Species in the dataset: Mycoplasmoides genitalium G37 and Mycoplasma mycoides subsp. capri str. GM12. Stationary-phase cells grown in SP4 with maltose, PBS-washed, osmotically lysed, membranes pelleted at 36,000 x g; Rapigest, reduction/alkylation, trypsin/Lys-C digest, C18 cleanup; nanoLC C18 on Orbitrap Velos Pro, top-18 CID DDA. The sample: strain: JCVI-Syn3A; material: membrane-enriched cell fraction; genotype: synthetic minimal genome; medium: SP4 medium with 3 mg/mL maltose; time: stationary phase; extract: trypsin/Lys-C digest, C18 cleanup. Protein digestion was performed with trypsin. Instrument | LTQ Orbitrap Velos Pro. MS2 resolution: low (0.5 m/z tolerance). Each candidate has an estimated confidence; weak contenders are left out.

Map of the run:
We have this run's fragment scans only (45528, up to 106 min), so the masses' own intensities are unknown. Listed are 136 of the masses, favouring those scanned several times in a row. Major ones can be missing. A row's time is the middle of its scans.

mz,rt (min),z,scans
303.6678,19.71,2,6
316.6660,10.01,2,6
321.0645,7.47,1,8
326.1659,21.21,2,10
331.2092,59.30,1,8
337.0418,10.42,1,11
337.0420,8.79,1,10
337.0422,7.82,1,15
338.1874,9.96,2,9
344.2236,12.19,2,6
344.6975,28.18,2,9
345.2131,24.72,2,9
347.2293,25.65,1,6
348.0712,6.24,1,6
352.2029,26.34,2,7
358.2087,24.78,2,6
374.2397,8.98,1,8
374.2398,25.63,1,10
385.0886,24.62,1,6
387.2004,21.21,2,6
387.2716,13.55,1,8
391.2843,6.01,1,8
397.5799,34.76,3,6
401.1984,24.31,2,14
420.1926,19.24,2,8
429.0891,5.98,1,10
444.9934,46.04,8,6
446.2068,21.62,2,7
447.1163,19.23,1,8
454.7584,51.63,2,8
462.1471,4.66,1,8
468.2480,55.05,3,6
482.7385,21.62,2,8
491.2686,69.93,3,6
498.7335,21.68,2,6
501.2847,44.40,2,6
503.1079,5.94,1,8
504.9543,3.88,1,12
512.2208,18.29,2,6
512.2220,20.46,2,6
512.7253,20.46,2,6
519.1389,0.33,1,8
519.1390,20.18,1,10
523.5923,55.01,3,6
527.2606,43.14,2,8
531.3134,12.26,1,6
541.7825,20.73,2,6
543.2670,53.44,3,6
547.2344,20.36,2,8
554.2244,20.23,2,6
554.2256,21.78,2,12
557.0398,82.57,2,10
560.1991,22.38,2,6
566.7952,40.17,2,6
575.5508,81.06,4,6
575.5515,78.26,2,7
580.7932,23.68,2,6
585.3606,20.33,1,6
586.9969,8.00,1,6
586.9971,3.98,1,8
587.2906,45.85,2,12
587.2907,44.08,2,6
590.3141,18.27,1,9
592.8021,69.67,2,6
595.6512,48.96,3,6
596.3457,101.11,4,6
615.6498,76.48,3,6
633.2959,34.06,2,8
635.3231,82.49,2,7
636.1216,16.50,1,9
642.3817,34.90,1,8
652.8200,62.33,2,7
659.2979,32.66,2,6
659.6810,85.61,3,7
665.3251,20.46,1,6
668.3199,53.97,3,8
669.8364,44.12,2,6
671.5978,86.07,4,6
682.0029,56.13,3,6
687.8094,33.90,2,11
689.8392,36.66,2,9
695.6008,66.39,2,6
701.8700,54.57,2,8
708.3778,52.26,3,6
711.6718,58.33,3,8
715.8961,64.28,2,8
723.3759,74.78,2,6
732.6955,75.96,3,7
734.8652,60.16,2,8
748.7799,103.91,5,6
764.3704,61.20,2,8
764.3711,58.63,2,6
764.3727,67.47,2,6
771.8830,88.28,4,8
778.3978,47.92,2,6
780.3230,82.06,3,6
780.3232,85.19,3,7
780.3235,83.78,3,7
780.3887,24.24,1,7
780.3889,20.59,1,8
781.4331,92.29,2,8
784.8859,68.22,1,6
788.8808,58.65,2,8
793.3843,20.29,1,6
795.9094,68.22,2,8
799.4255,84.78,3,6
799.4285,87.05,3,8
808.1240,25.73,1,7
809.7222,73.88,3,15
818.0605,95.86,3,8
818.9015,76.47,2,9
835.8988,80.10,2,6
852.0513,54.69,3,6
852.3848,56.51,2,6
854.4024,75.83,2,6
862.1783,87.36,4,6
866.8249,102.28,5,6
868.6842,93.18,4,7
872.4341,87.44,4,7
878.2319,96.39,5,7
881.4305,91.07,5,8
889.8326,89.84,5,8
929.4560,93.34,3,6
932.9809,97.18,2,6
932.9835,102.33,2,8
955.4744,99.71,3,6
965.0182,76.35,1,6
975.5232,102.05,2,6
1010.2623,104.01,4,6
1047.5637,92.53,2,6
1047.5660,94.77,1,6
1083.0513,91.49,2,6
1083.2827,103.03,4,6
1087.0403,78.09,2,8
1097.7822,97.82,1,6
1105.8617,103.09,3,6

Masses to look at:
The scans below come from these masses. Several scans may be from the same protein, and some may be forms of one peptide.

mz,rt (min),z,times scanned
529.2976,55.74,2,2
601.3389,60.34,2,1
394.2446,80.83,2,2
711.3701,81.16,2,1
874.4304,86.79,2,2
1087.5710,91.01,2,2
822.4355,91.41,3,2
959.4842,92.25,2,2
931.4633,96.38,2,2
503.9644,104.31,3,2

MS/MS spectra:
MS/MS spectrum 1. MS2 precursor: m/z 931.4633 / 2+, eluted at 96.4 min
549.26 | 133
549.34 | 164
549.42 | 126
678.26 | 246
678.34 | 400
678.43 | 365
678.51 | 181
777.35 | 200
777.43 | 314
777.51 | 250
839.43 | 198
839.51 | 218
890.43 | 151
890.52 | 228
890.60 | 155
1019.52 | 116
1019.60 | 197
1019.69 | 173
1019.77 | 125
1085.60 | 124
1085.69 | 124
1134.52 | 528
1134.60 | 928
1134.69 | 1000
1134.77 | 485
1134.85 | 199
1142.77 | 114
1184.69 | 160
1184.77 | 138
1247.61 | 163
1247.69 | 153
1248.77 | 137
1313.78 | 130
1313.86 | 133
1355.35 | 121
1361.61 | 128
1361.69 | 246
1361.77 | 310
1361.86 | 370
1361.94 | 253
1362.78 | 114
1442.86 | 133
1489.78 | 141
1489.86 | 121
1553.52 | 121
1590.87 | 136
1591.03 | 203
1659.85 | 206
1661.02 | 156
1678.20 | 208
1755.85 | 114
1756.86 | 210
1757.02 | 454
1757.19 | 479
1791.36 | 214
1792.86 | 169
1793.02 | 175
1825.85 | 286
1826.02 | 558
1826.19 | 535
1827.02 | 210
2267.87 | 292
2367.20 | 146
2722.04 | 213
ID: IASTQNIDELVEQ[+0.9840]IC[+57.0215]K 98%
From: Energy-coupling factor transporter ATP-binding protein EcfA1 (ecfA1, Q6MSQ1, Mycoplasma mycoides)
Fragment assignments: 1134.69 [y9]; 678.34 [y5]; 1361.86 [y11]; 777.43 [y6]; 890.52 [y7]; 839.51 [y14²⁺]; 1659.85 [y14-H2O]; 1591.03 [y13]; 1019.60 [y8]; 549.34 [y4]; 1247.61 [y10]; 1184.69 [b11]; 1661.02 [y14-H2O M+1]; 1489.78 [y12]; 1313.86 [b12]; 1442.86 [b13]; 1085.69 [b10]

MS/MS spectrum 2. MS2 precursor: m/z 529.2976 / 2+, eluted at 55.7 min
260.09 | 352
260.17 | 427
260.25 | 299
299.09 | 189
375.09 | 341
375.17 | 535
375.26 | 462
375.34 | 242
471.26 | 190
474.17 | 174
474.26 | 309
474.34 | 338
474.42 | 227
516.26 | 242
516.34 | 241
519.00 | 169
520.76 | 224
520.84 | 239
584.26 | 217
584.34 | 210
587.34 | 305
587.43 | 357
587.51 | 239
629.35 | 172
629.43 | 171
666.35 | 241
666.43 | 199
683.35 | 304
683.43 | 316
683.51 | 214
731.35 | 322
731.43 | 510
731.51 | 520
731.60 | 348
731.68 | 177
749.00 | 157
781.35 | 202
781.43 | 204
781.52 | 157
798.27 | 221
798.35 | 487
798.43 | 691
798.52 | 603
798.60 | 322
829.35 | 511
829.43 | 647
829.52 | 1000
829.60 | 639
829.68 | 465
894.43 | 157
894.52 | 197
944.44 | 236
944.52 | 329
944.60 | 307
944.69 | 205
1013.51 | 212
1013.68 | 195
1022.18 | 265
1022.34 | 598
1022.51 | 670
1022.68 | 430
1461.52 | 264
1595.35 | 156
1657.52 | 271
ID: IDNQLVDIK 99%
From: DEAD/DEAH box helicase family protein (TS59_0518, A0AAE2EJ01, Mycoplasma mycoides)
Fragment assignments: 829.52 [y7]; 798.43 [b7]; 375.17 [y3]; 260.17 [y2]; 587.43 [y5]; 474.34 [y4]; 944.52 [y8]; 683.43 [b6]; 666.35 [b6-NH3]; 584.26 [b5]; 781.43 [b7-NH3]; 894.52 [b8-NH3]; 471.26 [b4]

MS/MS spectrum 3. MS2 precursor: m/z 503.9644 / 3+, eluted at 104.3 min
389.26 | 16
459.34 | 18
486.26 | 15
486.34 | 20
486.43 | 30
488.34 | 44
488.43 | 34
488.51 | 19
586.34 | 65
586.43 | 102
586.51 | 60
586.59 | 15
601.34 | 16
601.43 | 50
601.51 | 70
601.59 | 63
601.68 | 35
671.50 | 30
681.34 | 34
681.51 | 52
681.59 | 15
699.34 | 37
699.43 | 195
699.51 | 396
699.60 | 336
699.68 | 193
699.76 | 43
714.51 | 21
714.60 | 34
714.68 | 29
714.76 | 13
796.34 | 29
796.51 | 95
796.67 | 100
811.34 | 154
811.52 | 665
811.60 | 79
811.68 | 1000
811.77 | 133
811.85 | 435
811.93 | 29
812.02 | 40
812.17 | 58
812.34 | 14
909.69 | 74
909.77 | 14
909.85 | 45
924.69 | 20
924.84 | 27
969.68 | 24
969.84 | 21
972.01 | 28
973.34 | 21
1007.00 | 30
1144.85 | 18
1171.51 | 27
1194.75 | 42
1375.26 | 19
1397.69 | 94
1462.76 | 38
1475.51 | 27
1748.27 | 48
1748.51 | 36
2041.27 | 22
ID: THSFLLPILNNLK 90%
From: DEAD/DEAH box helicase family protein (TS59_0518, A0AAE2EJ01, Mycoplasma mycoides)
Fragment assignments: 811.68 [y7]; 699.51 [b6]; 586.43 [b5]; 796.67 [b7]; 909.69 [b8]; 601.51 [y5]; 681.51 [b6-H2O]; 488.34 [y4]; 714.60 [y6]; 924.84 [y8]

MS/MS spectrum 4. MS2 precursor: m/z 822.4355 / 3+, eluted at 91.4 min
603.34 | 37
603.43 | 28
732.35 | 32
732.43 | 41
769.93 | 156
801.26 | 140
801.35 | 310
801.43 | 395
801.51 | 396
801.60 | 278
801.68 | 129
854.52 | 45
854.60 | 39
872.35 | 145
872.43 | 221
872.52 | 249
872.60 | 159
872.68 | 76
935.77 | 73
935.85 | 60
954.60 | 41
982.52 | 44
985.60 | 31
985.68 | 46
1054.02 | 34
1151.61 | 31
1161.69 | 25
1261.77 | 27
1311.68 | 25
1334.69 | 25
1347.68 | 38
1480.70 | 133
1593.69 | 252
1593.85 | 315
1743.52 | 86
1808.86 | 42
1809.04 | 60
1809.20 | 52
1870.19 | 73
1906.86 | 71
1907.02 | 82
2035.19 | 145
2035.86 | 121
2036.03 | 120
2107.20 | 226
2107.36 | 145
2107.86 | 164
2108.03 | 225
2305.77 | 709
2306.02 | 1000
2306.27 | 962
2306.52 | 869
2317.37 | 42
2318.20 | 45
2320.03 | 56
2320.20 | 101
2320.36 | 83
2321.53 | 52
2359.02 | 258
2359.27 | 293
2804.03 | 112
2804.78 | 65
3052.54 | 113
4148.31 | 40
ID: KYINDTLDQIEFIAPTSIQQK 90%
From: DEAD/DEAH box helicase family protein (TS59_0518, A0AAE2EJ01, Mycoplasma mycoides)
Fragment assignments: 801.51 [y7]; 1593.85 [b13]; 872.52 [y8]; 1480.70 [b12]; 2320.20 [y20-NH3]; 985.68 [y9]; 854.52 [y8-H2O]; 603.34 [y5]; 1261.77 [y11]

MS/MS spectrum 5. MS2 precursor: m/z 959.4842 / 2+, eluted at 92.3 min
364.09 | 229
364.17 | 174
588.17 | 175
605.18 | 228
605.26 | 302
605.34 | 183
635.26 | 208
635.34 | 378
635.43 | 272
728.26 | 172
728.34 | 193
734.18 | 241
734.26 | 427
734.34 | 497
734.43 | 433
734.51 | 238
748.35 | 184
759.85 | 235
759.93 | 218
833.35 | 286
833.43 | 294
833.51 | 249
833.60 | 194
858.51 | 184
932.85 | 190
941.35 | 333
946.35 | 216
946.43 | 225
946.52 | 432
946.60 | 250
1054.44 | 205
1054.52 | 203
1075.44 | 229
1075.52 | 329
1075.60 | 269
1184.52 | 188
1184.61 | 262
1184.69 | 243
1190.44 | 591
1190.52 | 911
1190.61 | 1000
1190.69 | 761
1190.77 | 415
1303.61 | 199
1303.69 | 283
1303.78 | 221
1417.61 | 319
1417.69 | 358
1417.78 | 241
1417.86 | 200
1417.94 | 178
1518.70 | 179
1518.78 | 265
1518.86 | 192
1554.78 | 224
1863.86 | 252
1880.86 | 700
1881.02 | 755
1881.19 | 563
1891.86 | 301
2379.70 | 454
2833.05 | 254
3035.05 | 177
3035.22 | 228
ID: no reliable match

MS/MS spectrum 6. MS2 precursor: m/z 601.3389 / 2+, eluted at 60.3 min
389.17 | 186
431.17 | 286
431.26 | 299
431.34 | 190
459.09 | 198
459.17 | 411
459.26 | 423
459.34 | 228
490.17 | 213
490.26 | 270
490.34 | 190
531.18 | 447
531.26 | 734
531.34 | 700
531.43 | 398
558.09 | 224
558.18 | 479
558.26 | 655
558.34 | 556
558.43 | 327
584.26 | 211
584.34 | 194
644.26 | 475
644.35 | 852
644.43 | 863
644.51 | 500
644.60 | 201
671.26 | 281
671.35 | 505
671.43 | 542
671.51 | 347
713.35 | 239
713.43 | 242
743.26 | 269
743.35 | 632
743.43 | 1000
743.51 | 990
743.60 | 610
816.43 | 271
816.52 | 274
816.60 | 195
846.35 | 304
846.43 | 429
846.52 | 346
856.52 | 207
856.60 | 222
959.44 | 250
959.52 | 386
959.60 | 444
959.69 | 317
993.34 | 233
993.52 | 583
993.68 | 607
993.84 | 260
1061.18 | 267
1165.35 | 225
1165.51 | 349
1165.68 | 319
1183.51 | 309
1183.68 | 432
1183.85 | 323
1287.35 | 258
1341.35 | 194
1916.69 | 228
ID: [-17.0265]-QPHIVIGTPTR 90%
From: DEAD/DEAH box helicase family protein (TS59_0518, A0AAE2EJ01, Mycoplasma mycoides)
Fragment assignments: 743.43 [y7]; 644.43 [y6]; 531.26 [y5]; 558.26 [b5]; 993.68 [y9]; 671.43 [b6]; 459.26 [b4]; 431.26 [a4]; 856.60 [y8]

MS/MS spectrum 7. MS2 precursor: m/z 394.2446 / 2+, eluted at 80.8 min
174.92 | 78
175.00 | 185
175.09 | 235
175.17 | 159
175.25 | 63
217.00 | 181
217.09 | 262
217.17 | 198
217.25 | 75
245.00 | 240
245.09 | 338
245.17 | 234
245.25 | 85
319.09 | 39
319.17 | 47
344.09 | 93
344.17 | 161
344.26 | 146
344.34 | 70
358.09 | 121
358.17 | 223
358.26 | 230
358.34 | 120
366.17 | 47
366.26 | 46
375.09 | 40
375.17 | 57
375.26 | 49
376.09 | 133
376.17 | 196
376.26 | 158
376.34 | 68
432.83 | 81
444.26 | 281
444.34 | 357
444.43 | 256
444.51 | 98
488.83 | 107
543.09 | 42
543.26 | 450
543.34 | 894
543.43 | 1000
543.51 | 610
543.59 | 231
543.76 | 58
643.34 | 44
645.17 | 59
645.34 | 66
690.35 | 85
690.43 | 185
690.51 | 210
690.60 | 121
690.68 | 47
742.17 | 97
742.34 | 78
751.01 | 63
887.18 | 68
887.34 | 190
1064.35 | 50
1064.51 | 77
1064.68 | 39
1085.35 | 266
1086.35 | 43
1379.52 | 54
ID: PFVGLVR 95%
From: Energy-coupling factor transporter ATP-binding protein EcfA1 (ecfA1, Q6MSQ1, Mycoplasma mycoides)
Fragment assignments: 543.43 [y5]; 444.34 [y4]; 245.09 [b2]; 217.09 [a2]; 175.09 [y1]; 690.51 [y6]; 344.17 [b3]

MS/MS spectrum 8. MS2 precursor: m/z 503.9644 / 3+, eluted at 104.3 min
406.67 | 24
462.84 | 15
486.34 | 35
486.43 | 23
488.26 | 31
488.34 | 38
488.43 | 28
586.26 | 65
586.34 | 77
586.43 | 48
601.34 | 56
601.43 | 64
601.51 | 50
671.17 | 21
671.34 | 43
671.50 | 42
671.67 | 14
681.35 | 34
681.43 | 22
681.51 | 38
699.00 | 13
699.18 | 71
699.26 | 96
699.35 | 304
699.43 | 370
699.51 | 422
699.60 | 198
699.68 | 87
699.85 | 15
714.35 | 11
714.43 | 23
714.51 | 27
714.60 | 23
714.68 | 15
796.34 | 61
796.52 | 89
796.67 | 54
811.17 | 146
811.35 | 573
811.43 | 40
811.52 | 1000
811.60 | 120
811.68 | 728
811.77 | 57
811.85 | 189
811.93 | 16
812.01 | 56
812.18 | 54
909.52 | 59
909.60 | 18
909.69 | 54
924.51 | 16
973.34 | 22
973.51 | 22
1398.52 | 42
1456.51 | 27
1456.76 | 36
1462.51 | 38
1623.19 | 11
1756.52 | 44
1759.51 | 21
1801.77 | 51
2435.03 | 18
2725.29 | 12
The same precursor as scan 3 and at about the same time. The peaks in common include scan 3's b6, b7, b8, y4, y5, y6, y7 and y8.
ID: THSFLLPILNNLK 90%
From: DEAD/DEAH box helicase family protein (TS59_0518, A0AAE2EJ01, Mycoplasma mycoides)
Fragment assignments: 811.52 [y7]; 699.51 [b6]; 796.52 [b7]; 586.34 [b5]; 601.43 [y5]; 909.52 [b8]; 681.51 [b6-H2O]; 488.34 [y4]; 714.51 [y6]; 406.67 [y7²⁺]; 924.51 [y8]

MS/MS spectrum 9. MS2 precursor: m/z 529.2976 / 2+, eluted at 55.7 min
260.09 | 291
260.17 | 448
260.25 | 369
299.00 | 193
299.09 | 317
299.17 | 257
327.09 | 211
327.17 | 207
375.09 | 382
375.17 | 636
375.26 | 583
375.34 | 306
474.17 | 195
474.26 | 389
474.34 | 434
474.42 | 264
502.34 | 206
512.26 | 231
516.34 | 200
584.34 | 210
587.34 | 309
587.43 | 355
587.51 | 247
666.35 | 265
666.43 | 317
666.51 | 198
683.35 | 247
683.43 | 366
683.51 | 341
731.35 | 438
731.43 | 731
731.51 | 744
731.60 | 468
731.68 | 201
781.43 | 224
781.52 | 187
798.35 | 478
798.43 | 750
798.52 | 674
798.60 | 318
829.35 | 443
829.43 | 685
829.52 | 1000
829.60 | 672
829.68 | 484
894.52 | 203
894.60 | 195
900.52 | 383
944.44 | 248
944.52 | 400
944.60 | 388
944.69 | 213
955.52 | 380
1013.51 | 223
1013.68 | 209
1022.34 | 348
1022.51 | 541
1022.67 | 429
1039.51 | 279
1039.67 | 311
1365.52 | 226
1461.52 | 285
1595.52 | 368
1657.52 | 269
Same precursor as scan 2 and at about the same time. Recurring here: that scan's b6, b7, y2, y3, y4, y5, y7 and y8.
ID: IDNQLVDIK 99%
From: DEAD/DEAH box helicase family protein (TS59_0518, A0AAE2EJ01, Mycoplasma mycoides)
Fragment assignments: 829.52 [y7]; 798.43 [b7]; 375.17 [y3]; 260.17 [y2]; 474.34 [y4]; 944.52 [y8]; 683.43 [b6]; 587.43 [y5]; 666.35 [b6-NH3]; 781.43 [b7-NH3]; 584.34 [b5]; 894.52 [b8-NH3]

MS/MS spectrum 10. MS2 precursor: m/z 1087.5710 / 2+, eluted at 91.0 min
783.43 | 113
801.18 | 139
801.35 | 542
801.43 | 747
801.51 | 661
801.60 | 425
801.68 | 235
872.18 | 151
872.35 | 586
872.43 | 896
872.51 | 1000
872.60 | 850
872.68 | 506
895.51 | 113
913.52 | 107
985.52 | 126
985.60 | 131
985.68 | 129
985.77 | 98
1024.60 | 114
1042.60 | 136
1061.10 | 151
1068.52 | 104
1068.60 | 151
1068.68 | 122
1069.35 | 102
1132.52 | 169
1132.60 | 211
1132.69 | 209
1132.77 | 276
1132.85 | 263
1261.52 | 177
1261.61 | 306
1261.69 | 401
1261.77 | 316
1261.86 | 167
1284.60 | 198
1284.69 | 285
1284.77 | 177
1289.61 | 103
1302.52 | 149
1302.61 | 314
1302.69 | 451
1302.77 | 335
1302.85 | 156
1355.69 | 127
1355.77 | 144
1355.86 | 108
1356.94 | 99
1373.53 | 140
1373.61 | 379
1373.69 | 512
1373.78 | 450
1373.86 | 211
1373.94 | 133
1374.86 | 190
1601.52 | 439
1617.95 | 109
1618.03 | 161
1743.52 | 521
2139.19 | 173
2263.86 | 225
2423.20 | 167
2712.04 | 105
Against scan 4, the neutral mass is about 291.16 Da lighter. Recurring here: scan 4's y7, y8, y9 and y11. Moved by the same mass: scan 4's b13 to 1302.69 (b11 here).
ID: INDTLDQIEFIAPTSIQQK 90%
From: DEAD/DEAH box helicase family protein (TS59_0518, A0AAE2EJ01, Mycoplasma mycoides)
Fragment assignments: 872.51 [y8]; 801.43 [y7]; 1373.69 [b12]; 1302.69 [b11]; 1261.69 [y11]; 1284.69 [b11-H2O]; 1132.77 [y10]; 1618.03 [y14]; 1355.77 [b12-H2O]; 1042.60 [b9]; 985.60 [y9]; 1024.60 [b9-H2O]; 783.43 [b7-NH3 or y7-H2O]; 895.51 [b8-H2O]; 913.52 [b8]

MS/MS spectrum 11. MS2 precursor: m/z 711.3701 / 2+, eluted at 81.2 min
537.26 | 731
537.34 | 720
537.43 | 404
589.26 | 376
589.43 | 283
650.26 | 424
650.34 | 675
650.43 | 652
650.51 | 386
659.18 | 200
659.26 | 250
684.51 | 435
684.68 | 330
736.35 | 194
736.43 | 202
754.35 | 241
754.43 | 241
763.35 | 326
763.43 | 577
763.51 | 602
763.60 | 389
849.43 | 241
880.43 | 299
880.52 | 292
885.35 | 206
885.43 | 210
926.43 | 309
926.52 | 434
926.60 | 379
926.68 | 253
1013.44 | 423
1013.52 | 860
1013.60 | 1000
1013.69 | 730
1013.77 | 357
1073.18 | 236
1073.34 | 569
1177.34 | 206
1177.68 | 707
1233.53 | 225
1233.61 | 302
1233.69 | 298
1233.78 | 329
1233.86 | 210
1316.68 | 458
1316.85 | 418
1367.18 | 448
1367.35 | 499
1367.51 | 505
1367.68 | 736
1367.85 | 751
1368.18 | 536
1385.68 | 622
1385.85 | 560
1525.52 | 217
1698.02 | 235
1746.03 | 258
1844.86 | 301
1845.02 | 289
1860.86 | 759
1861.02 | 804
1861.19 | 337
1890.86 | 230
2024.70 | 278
ID: STGYSYIIYNLK 99%
From: DEAD/DEAH box helicase family protein (TS59_0518, A0AAE2EJ01, Mycoplasma mycoides)
Fragment assignments: 1013.60 [y8]; 537.26 [y4]; 650.34 [y5]; 763.51 [y6]; 926.52 [y7]; 589.26 [y9²⁺]; 1233.78 [y10]; 659.26 [b6]; 754.43 [b7-H2O]; 885.43 [b8]

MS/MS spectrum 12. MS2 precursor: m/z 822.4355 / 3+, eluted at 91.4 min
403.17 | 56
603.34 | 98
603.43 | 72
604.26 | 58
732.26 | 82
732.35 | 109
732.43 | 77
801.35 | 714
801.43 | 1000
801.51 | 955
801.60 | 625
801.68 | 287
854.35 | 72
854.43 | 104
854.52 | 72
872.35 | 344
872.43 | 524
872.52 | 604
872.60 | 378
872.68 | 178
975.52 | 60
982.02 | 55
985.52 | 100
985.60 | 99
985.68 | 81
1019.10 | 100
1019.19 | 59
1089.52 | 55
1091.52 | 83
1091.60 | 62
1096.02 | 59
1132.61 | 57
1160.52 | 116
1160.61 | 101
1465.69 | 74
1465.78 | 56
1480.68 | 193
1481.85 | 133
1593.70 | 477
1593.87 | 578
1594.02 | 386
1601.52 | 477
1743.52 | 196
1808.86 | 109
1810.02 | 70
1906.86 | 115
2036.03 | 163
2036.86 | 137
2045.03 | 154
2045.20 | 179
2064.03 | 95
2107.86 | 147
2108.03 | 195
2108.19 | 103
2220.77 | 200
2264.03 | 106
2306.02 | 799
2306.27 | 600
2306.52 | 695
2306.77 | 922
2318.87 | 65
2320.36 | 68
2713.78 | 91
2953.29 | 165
Same precursor as scan 4 and at about the same time. Recurring here: scan 4's b12, b13, y5, y7, y8 and y9.
ID: KYINDTLDQIEFIAPTSIQQK 99%
From: DEAD/DEAH box helicase family protein (TS59_0518, A0AAE2EJ01, Mycoplasma mycoides)
Fragment assignments: 801.43 [y7]; 872.52 [y8]; 1593.87 [b13]; 1480.68 [b12]; 2045.20 [b18-H2O]; 1481.85 [b12 M+1]; 1160.52 [b20²⁺ or y20-H2O²⁺]; 854.43 [y8-H2O]; 985.52 [y9]; 603.34 [y5]; 1091.52 [b9]; 732.26 [b12-H2O²⁺ or b12-NH3²⁺]; 2320.36 [y20-NH3]; 975.52 [b17²⁺]; 1096.02 [b19²⁺]; 1132.61 [y10]; 403.17 [y3]

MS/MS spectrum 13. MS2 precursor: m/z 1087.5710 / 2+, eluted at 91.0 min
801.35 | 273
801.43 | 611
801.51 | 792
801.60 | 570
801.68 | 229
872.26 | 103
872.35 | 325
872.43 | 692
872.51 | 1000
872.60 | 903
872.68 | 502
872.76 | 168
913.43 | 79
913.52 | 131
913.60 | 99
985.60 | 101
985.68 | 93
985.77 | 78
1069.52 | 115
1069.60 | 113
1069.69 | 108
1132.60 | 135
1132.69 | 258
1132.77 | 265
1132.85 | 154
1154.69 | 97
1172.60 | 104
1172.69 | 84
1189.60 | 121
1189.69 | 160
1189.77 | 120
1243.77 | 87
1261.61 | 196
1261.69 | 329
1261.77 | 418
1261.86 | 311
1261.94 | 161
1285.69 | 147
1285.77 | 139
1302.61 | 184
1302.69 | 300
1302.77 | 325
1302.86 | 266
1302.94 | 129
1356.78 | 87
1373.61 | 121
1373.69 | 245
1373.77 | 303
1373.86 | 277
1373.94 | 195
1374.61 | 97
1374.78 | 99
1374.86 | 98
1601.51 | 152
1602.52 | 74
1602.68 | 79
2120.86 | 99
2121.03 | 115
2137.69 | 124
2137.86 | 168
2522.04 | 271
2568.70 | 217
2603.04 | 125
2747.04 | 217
The same precursor as scan 10 and at about the same time. The peaks in common include scan 10's b8, b11, b12, y7, y8, y9, y10 and y11.
ID: INDTLDQIEFIAPTSIQQK 90%
From: DEAD/DEAH box helicase family protein (TS59_0518, A0AAE2EJ01, Mycoplasma mycoides)
Fragment assignments: 872.51 [y8]; 801.51 [y7]; 1261.77 [y11]; 1302.77 [b11]; 1373.77 [b12]; 1132.77 [y10]; 1189.69 [b10]; 1285.69 [b11-NH3]; 913.52 [b8]; 1172.60 [b10-NH3]; 985.60 [y9]; 1243.77 [y11-H2O]; 1356.78 [b12-NH3 or y12-H2O]

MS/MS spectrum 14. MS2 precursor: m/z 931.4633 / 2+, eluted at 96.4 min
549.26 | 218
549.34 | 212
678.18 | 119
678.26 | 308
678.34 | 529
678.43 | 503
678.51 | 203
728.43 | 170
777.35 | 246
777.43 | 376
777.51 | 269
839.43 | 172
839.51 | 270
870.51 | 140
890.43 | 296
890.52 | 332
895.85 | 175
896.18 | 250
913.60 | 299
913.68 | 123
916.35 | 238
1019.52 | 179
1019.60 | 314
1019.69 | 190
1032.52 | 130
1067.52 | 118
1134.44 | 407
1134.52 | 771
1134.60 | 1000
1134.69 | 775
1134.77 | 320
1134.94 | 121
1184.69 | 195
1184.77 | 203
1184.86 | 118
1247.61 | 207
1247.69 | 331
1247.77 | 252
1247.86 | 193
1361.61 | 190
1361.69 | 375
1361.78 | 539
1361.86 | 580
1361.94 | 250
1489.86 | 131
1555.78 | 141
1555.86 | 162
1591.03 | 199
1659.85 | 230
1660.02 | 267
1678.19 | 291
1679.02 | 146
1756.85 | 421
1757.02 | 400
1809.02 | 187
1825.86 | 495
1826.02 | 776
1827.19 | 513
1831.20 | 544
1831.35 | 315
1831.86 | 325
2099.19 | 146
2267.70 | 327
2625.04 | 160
Same precursor as scan 1 and at about the same time. The peaks in common include that scan's y7, y8, y9, y10, y11, y12, y13 and y14²⁺.
ID: IASTQNIDELVEQ[+0.9840]IC[+57.0215]K 95%
From: Energy-coupling factor transporter ATP-binding protein EcfA1 (ecfA1, Q6MSQ1, Mycoplasma mycoides)
Fragment assignments: 1134.60 [y9]; 1361.86 [y11]; 678.34 [y5]; 777.43 [y6]; 890.52 [y7]; 1247.69 [y10]; 1019.60 [y8]; 839.51 [y14²⁺]; 1659.85 [y14-H2O]; 549.26 [y4]; 1184.77 [b11]; 1591.03 [y13]; 728.43 [b7]; 1555.86 [b14]; 1489.86 [y12]; 1067.52 [b10-H2O]

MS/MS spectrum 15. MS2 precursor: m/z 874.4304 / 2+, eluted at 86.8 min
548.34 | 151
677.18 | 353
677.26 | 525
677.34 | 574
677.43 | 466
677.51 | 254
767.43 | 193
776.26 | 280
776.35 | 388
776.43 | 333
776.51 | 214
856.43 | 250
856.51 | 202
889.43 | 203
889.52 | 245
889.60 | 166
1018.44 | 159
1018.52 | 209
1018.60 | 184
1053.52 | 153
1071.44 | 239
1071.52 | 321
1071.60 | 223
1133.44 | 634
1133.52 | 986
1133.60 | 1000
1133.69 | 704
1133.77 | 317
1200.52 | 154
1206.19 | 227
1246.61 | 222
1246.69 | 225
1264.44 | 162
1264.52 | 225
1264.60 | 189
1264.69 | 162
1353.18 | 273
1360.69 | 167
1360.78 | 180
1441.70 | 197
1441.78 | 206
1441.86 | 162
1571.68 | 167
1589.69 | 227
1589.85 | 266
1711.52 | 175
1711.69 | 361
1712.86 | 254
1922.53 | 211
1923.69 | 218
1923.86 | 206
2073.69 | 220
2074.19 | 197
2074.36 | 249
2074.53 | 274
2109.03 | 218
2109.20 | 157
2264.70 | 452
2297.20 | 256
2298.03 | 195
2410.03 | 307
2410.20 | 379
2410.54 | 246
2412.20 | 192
Relative to scan 14, the neutral mass is about 114.07 Da lighter. Moved by the same mass: that scan's b14 to 1441.78 (b13 here), y7 to 776.35 (y6 here), y10 to 1133.60 (y9 here).
ID: ASTQNIDELVEQIC[+57.0215]K 99%
From: Energy-coupling factor transporter ATP-binding protein EcfA1 (ecfA1, Q6MSQ1, Mycoplasma mycoides)
Fragment assignments: 1133.60 [y9]; 677.34 [y5]; 776.35 [y6]; 1071.52 [b10]; 1589.85 [y13]; 889.52 [y7]; 1246.69 [y10]; 1018.52 [y8]; 1441.78 [b13]; 1360.78 [y11]; 1200.52 [b11]; 1053.52 [b10-H2O]; 548.34 [y4]

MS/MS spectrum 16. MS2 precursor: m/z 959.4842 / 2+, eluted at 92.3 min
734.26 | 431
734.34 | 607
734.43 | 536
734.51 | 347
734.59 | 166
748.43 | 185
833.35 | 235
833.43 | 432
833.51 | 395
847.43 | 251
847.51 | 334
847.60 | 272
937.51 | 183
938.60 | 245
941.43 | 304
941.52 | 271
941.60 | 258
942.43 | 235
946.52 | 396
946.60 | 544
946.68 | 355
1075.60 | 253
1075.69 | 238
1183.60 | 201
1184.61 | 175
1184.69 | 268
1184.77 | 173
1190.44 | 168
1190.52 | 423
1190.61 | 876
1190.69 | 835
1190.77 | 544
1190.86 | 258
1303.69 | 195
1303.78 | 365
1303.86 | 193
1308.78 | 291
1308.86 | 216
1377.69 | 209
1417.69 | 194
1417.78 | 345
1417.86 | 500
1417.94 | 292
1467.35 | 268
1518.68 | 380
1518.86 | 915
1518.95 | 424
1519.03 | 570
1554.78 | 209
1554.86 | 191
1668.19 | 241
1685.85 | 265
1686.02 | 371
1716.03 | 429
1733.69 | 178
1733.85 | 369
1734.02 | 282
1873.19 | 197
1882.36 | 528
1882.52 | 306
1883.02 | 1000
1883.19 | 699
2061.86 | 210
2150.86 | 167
ID: IASTQNIDELVE[+57.0215]QIC[+57.0215]K 25%; IASTQNIDELVEQIC[+57.0215]K[+57.0215] 10%
These differ only in where the modification sits.
From: Energy-coupling factor transporter ATP-binding protein EcfA1 (ecfA1, Q6MSQ1, Mycoplasma mycoides), if the peptide is right
Fragment assignments (best match): 1190.61 [y9]; 734.34 [y5]; 946.60 [y7]; 1417.86 [y11]; 833.43 [y6]; 1733.85 [y14]; 1303.78 [y10]; 1184.69 [b11]; 1075.60 [y8]

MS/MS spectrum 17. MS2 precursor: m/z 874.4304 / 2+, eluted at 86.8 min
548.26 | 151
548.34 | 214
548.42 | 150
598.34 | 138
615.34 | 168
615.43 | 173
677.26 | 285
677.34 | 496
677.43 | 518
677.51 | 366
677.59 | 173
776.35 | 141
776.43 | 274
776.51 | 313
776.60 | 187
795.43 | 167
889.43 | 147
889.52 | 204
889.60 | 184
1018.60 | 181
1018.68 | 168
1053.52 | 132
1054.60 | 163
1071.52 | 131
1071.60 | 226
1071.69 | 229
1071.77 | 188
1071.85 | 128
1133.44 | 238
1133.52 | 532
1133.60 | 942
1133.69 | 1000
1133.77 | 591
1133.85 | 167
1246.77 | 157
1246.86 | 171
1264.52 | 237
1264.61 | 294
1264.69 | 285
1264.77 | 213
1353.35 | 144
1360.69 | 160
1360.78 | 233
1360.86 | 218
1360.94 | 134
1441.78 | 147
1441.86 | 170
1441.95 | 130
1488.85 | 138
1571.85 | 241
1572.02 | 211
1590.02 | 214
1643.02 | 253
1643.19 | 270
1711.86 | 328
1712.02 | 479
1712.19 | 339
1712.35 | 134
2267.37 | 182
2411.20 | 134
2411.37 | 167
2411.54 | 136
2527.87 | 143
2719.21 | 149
The same precursor as scan 15 and at about the same time. Recurring here: that scan's y5, y6, y7, y8, y9, y10, y11 and y13.
ID: ASTQNIDELVEQIC[+57.0215]K 99%
From: Energy-coupling factor transporter ATP-binding protein EcfA1 (ecfA1, Q6MSQ1, Mycoplasma mycoides)
Fragment assignments: 1133.69 [y9]; 677.43 [y5]; 776.51 [y6]; 1571.85 [y13-H2O]; 1360.78 [y11]; 1071.69 [b10]; 1590.02 [y13]; 548.34 [y4]; 889.52 [y7]; 1018.60 [y8]; 615.43 [b6]; 1246.86 [y10]; 1441.86 [b13]; 795.43 [y13²⁺]; 1054.60 [b10-NH3]; 598.34 [b6-NH3]; 1488.85 [y12]; 1053.52 [b10-H2O]

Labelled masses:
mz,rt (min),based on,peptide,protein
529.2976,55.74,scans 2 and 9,IDNQLVDIK,DEAD/DEAH box helicase family protein (A0AAE2EJ01)
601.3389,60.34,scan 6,[-17.0265]-QPHIVIGTPTR,DEAD/DEAH box helicase family protein (A0AAE2EJ01)
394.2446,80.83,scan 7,PFVGLVR,ecfA1
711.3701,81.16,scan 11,STGYSYIIYNLK,DEAD/DEAH box helicase family protein (A0AAE2EJ01)
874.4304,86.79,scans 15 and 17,ASTQNIDELVEQIC[+57.0215]K,ecfA1
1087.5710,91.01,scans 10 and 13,INDTLDQIEFIAPTSIQQK,DEAD/DEAH box helicase family protein (A0AAE2EJ01)
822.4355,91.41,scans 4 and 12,KYINDTLDQIEFIAPTSIQQK,DEAD/DEAH box helicase family protein (A0AAE2EJ01)
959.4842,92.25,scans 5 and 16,IASTQNIDELVE[+57.0215]QIC[+57.0215]K (only a guess),"ecfA1, if the peptide is right"
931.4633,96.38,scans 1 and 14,IASTQNIDELVEQ[+0.9840]IC[+57.0215]K,ecfA1
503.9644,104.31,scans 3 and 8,THSFLLPILNNLK,DEAD/DEAH box helicase family protein (A0AAE2EJ01)

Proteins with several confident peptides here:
- Scans 1, 7, 14, 15 and 17: 3 peptides of Energy-coupling factor transporter ATP-binding protein EcfA1 (ecfA1, Q6MSQ1, Mycoplasma mycoides). These scans cover residues 376-382 and 392-407 of its 408 residues. Scan 16 may belong here too.
- Scans 2, 3, 4, 6, 8, 9, 10, 11, 12 and 13: 6 peptides of DEAD/DEAH box helicase family protein (TS59_0518, A0AAE2EJ01, Mycoplasma mycoides). These scans cover residues 10-30, 52-64, 123-133, 340-351 and 372-380 of its 453 residues.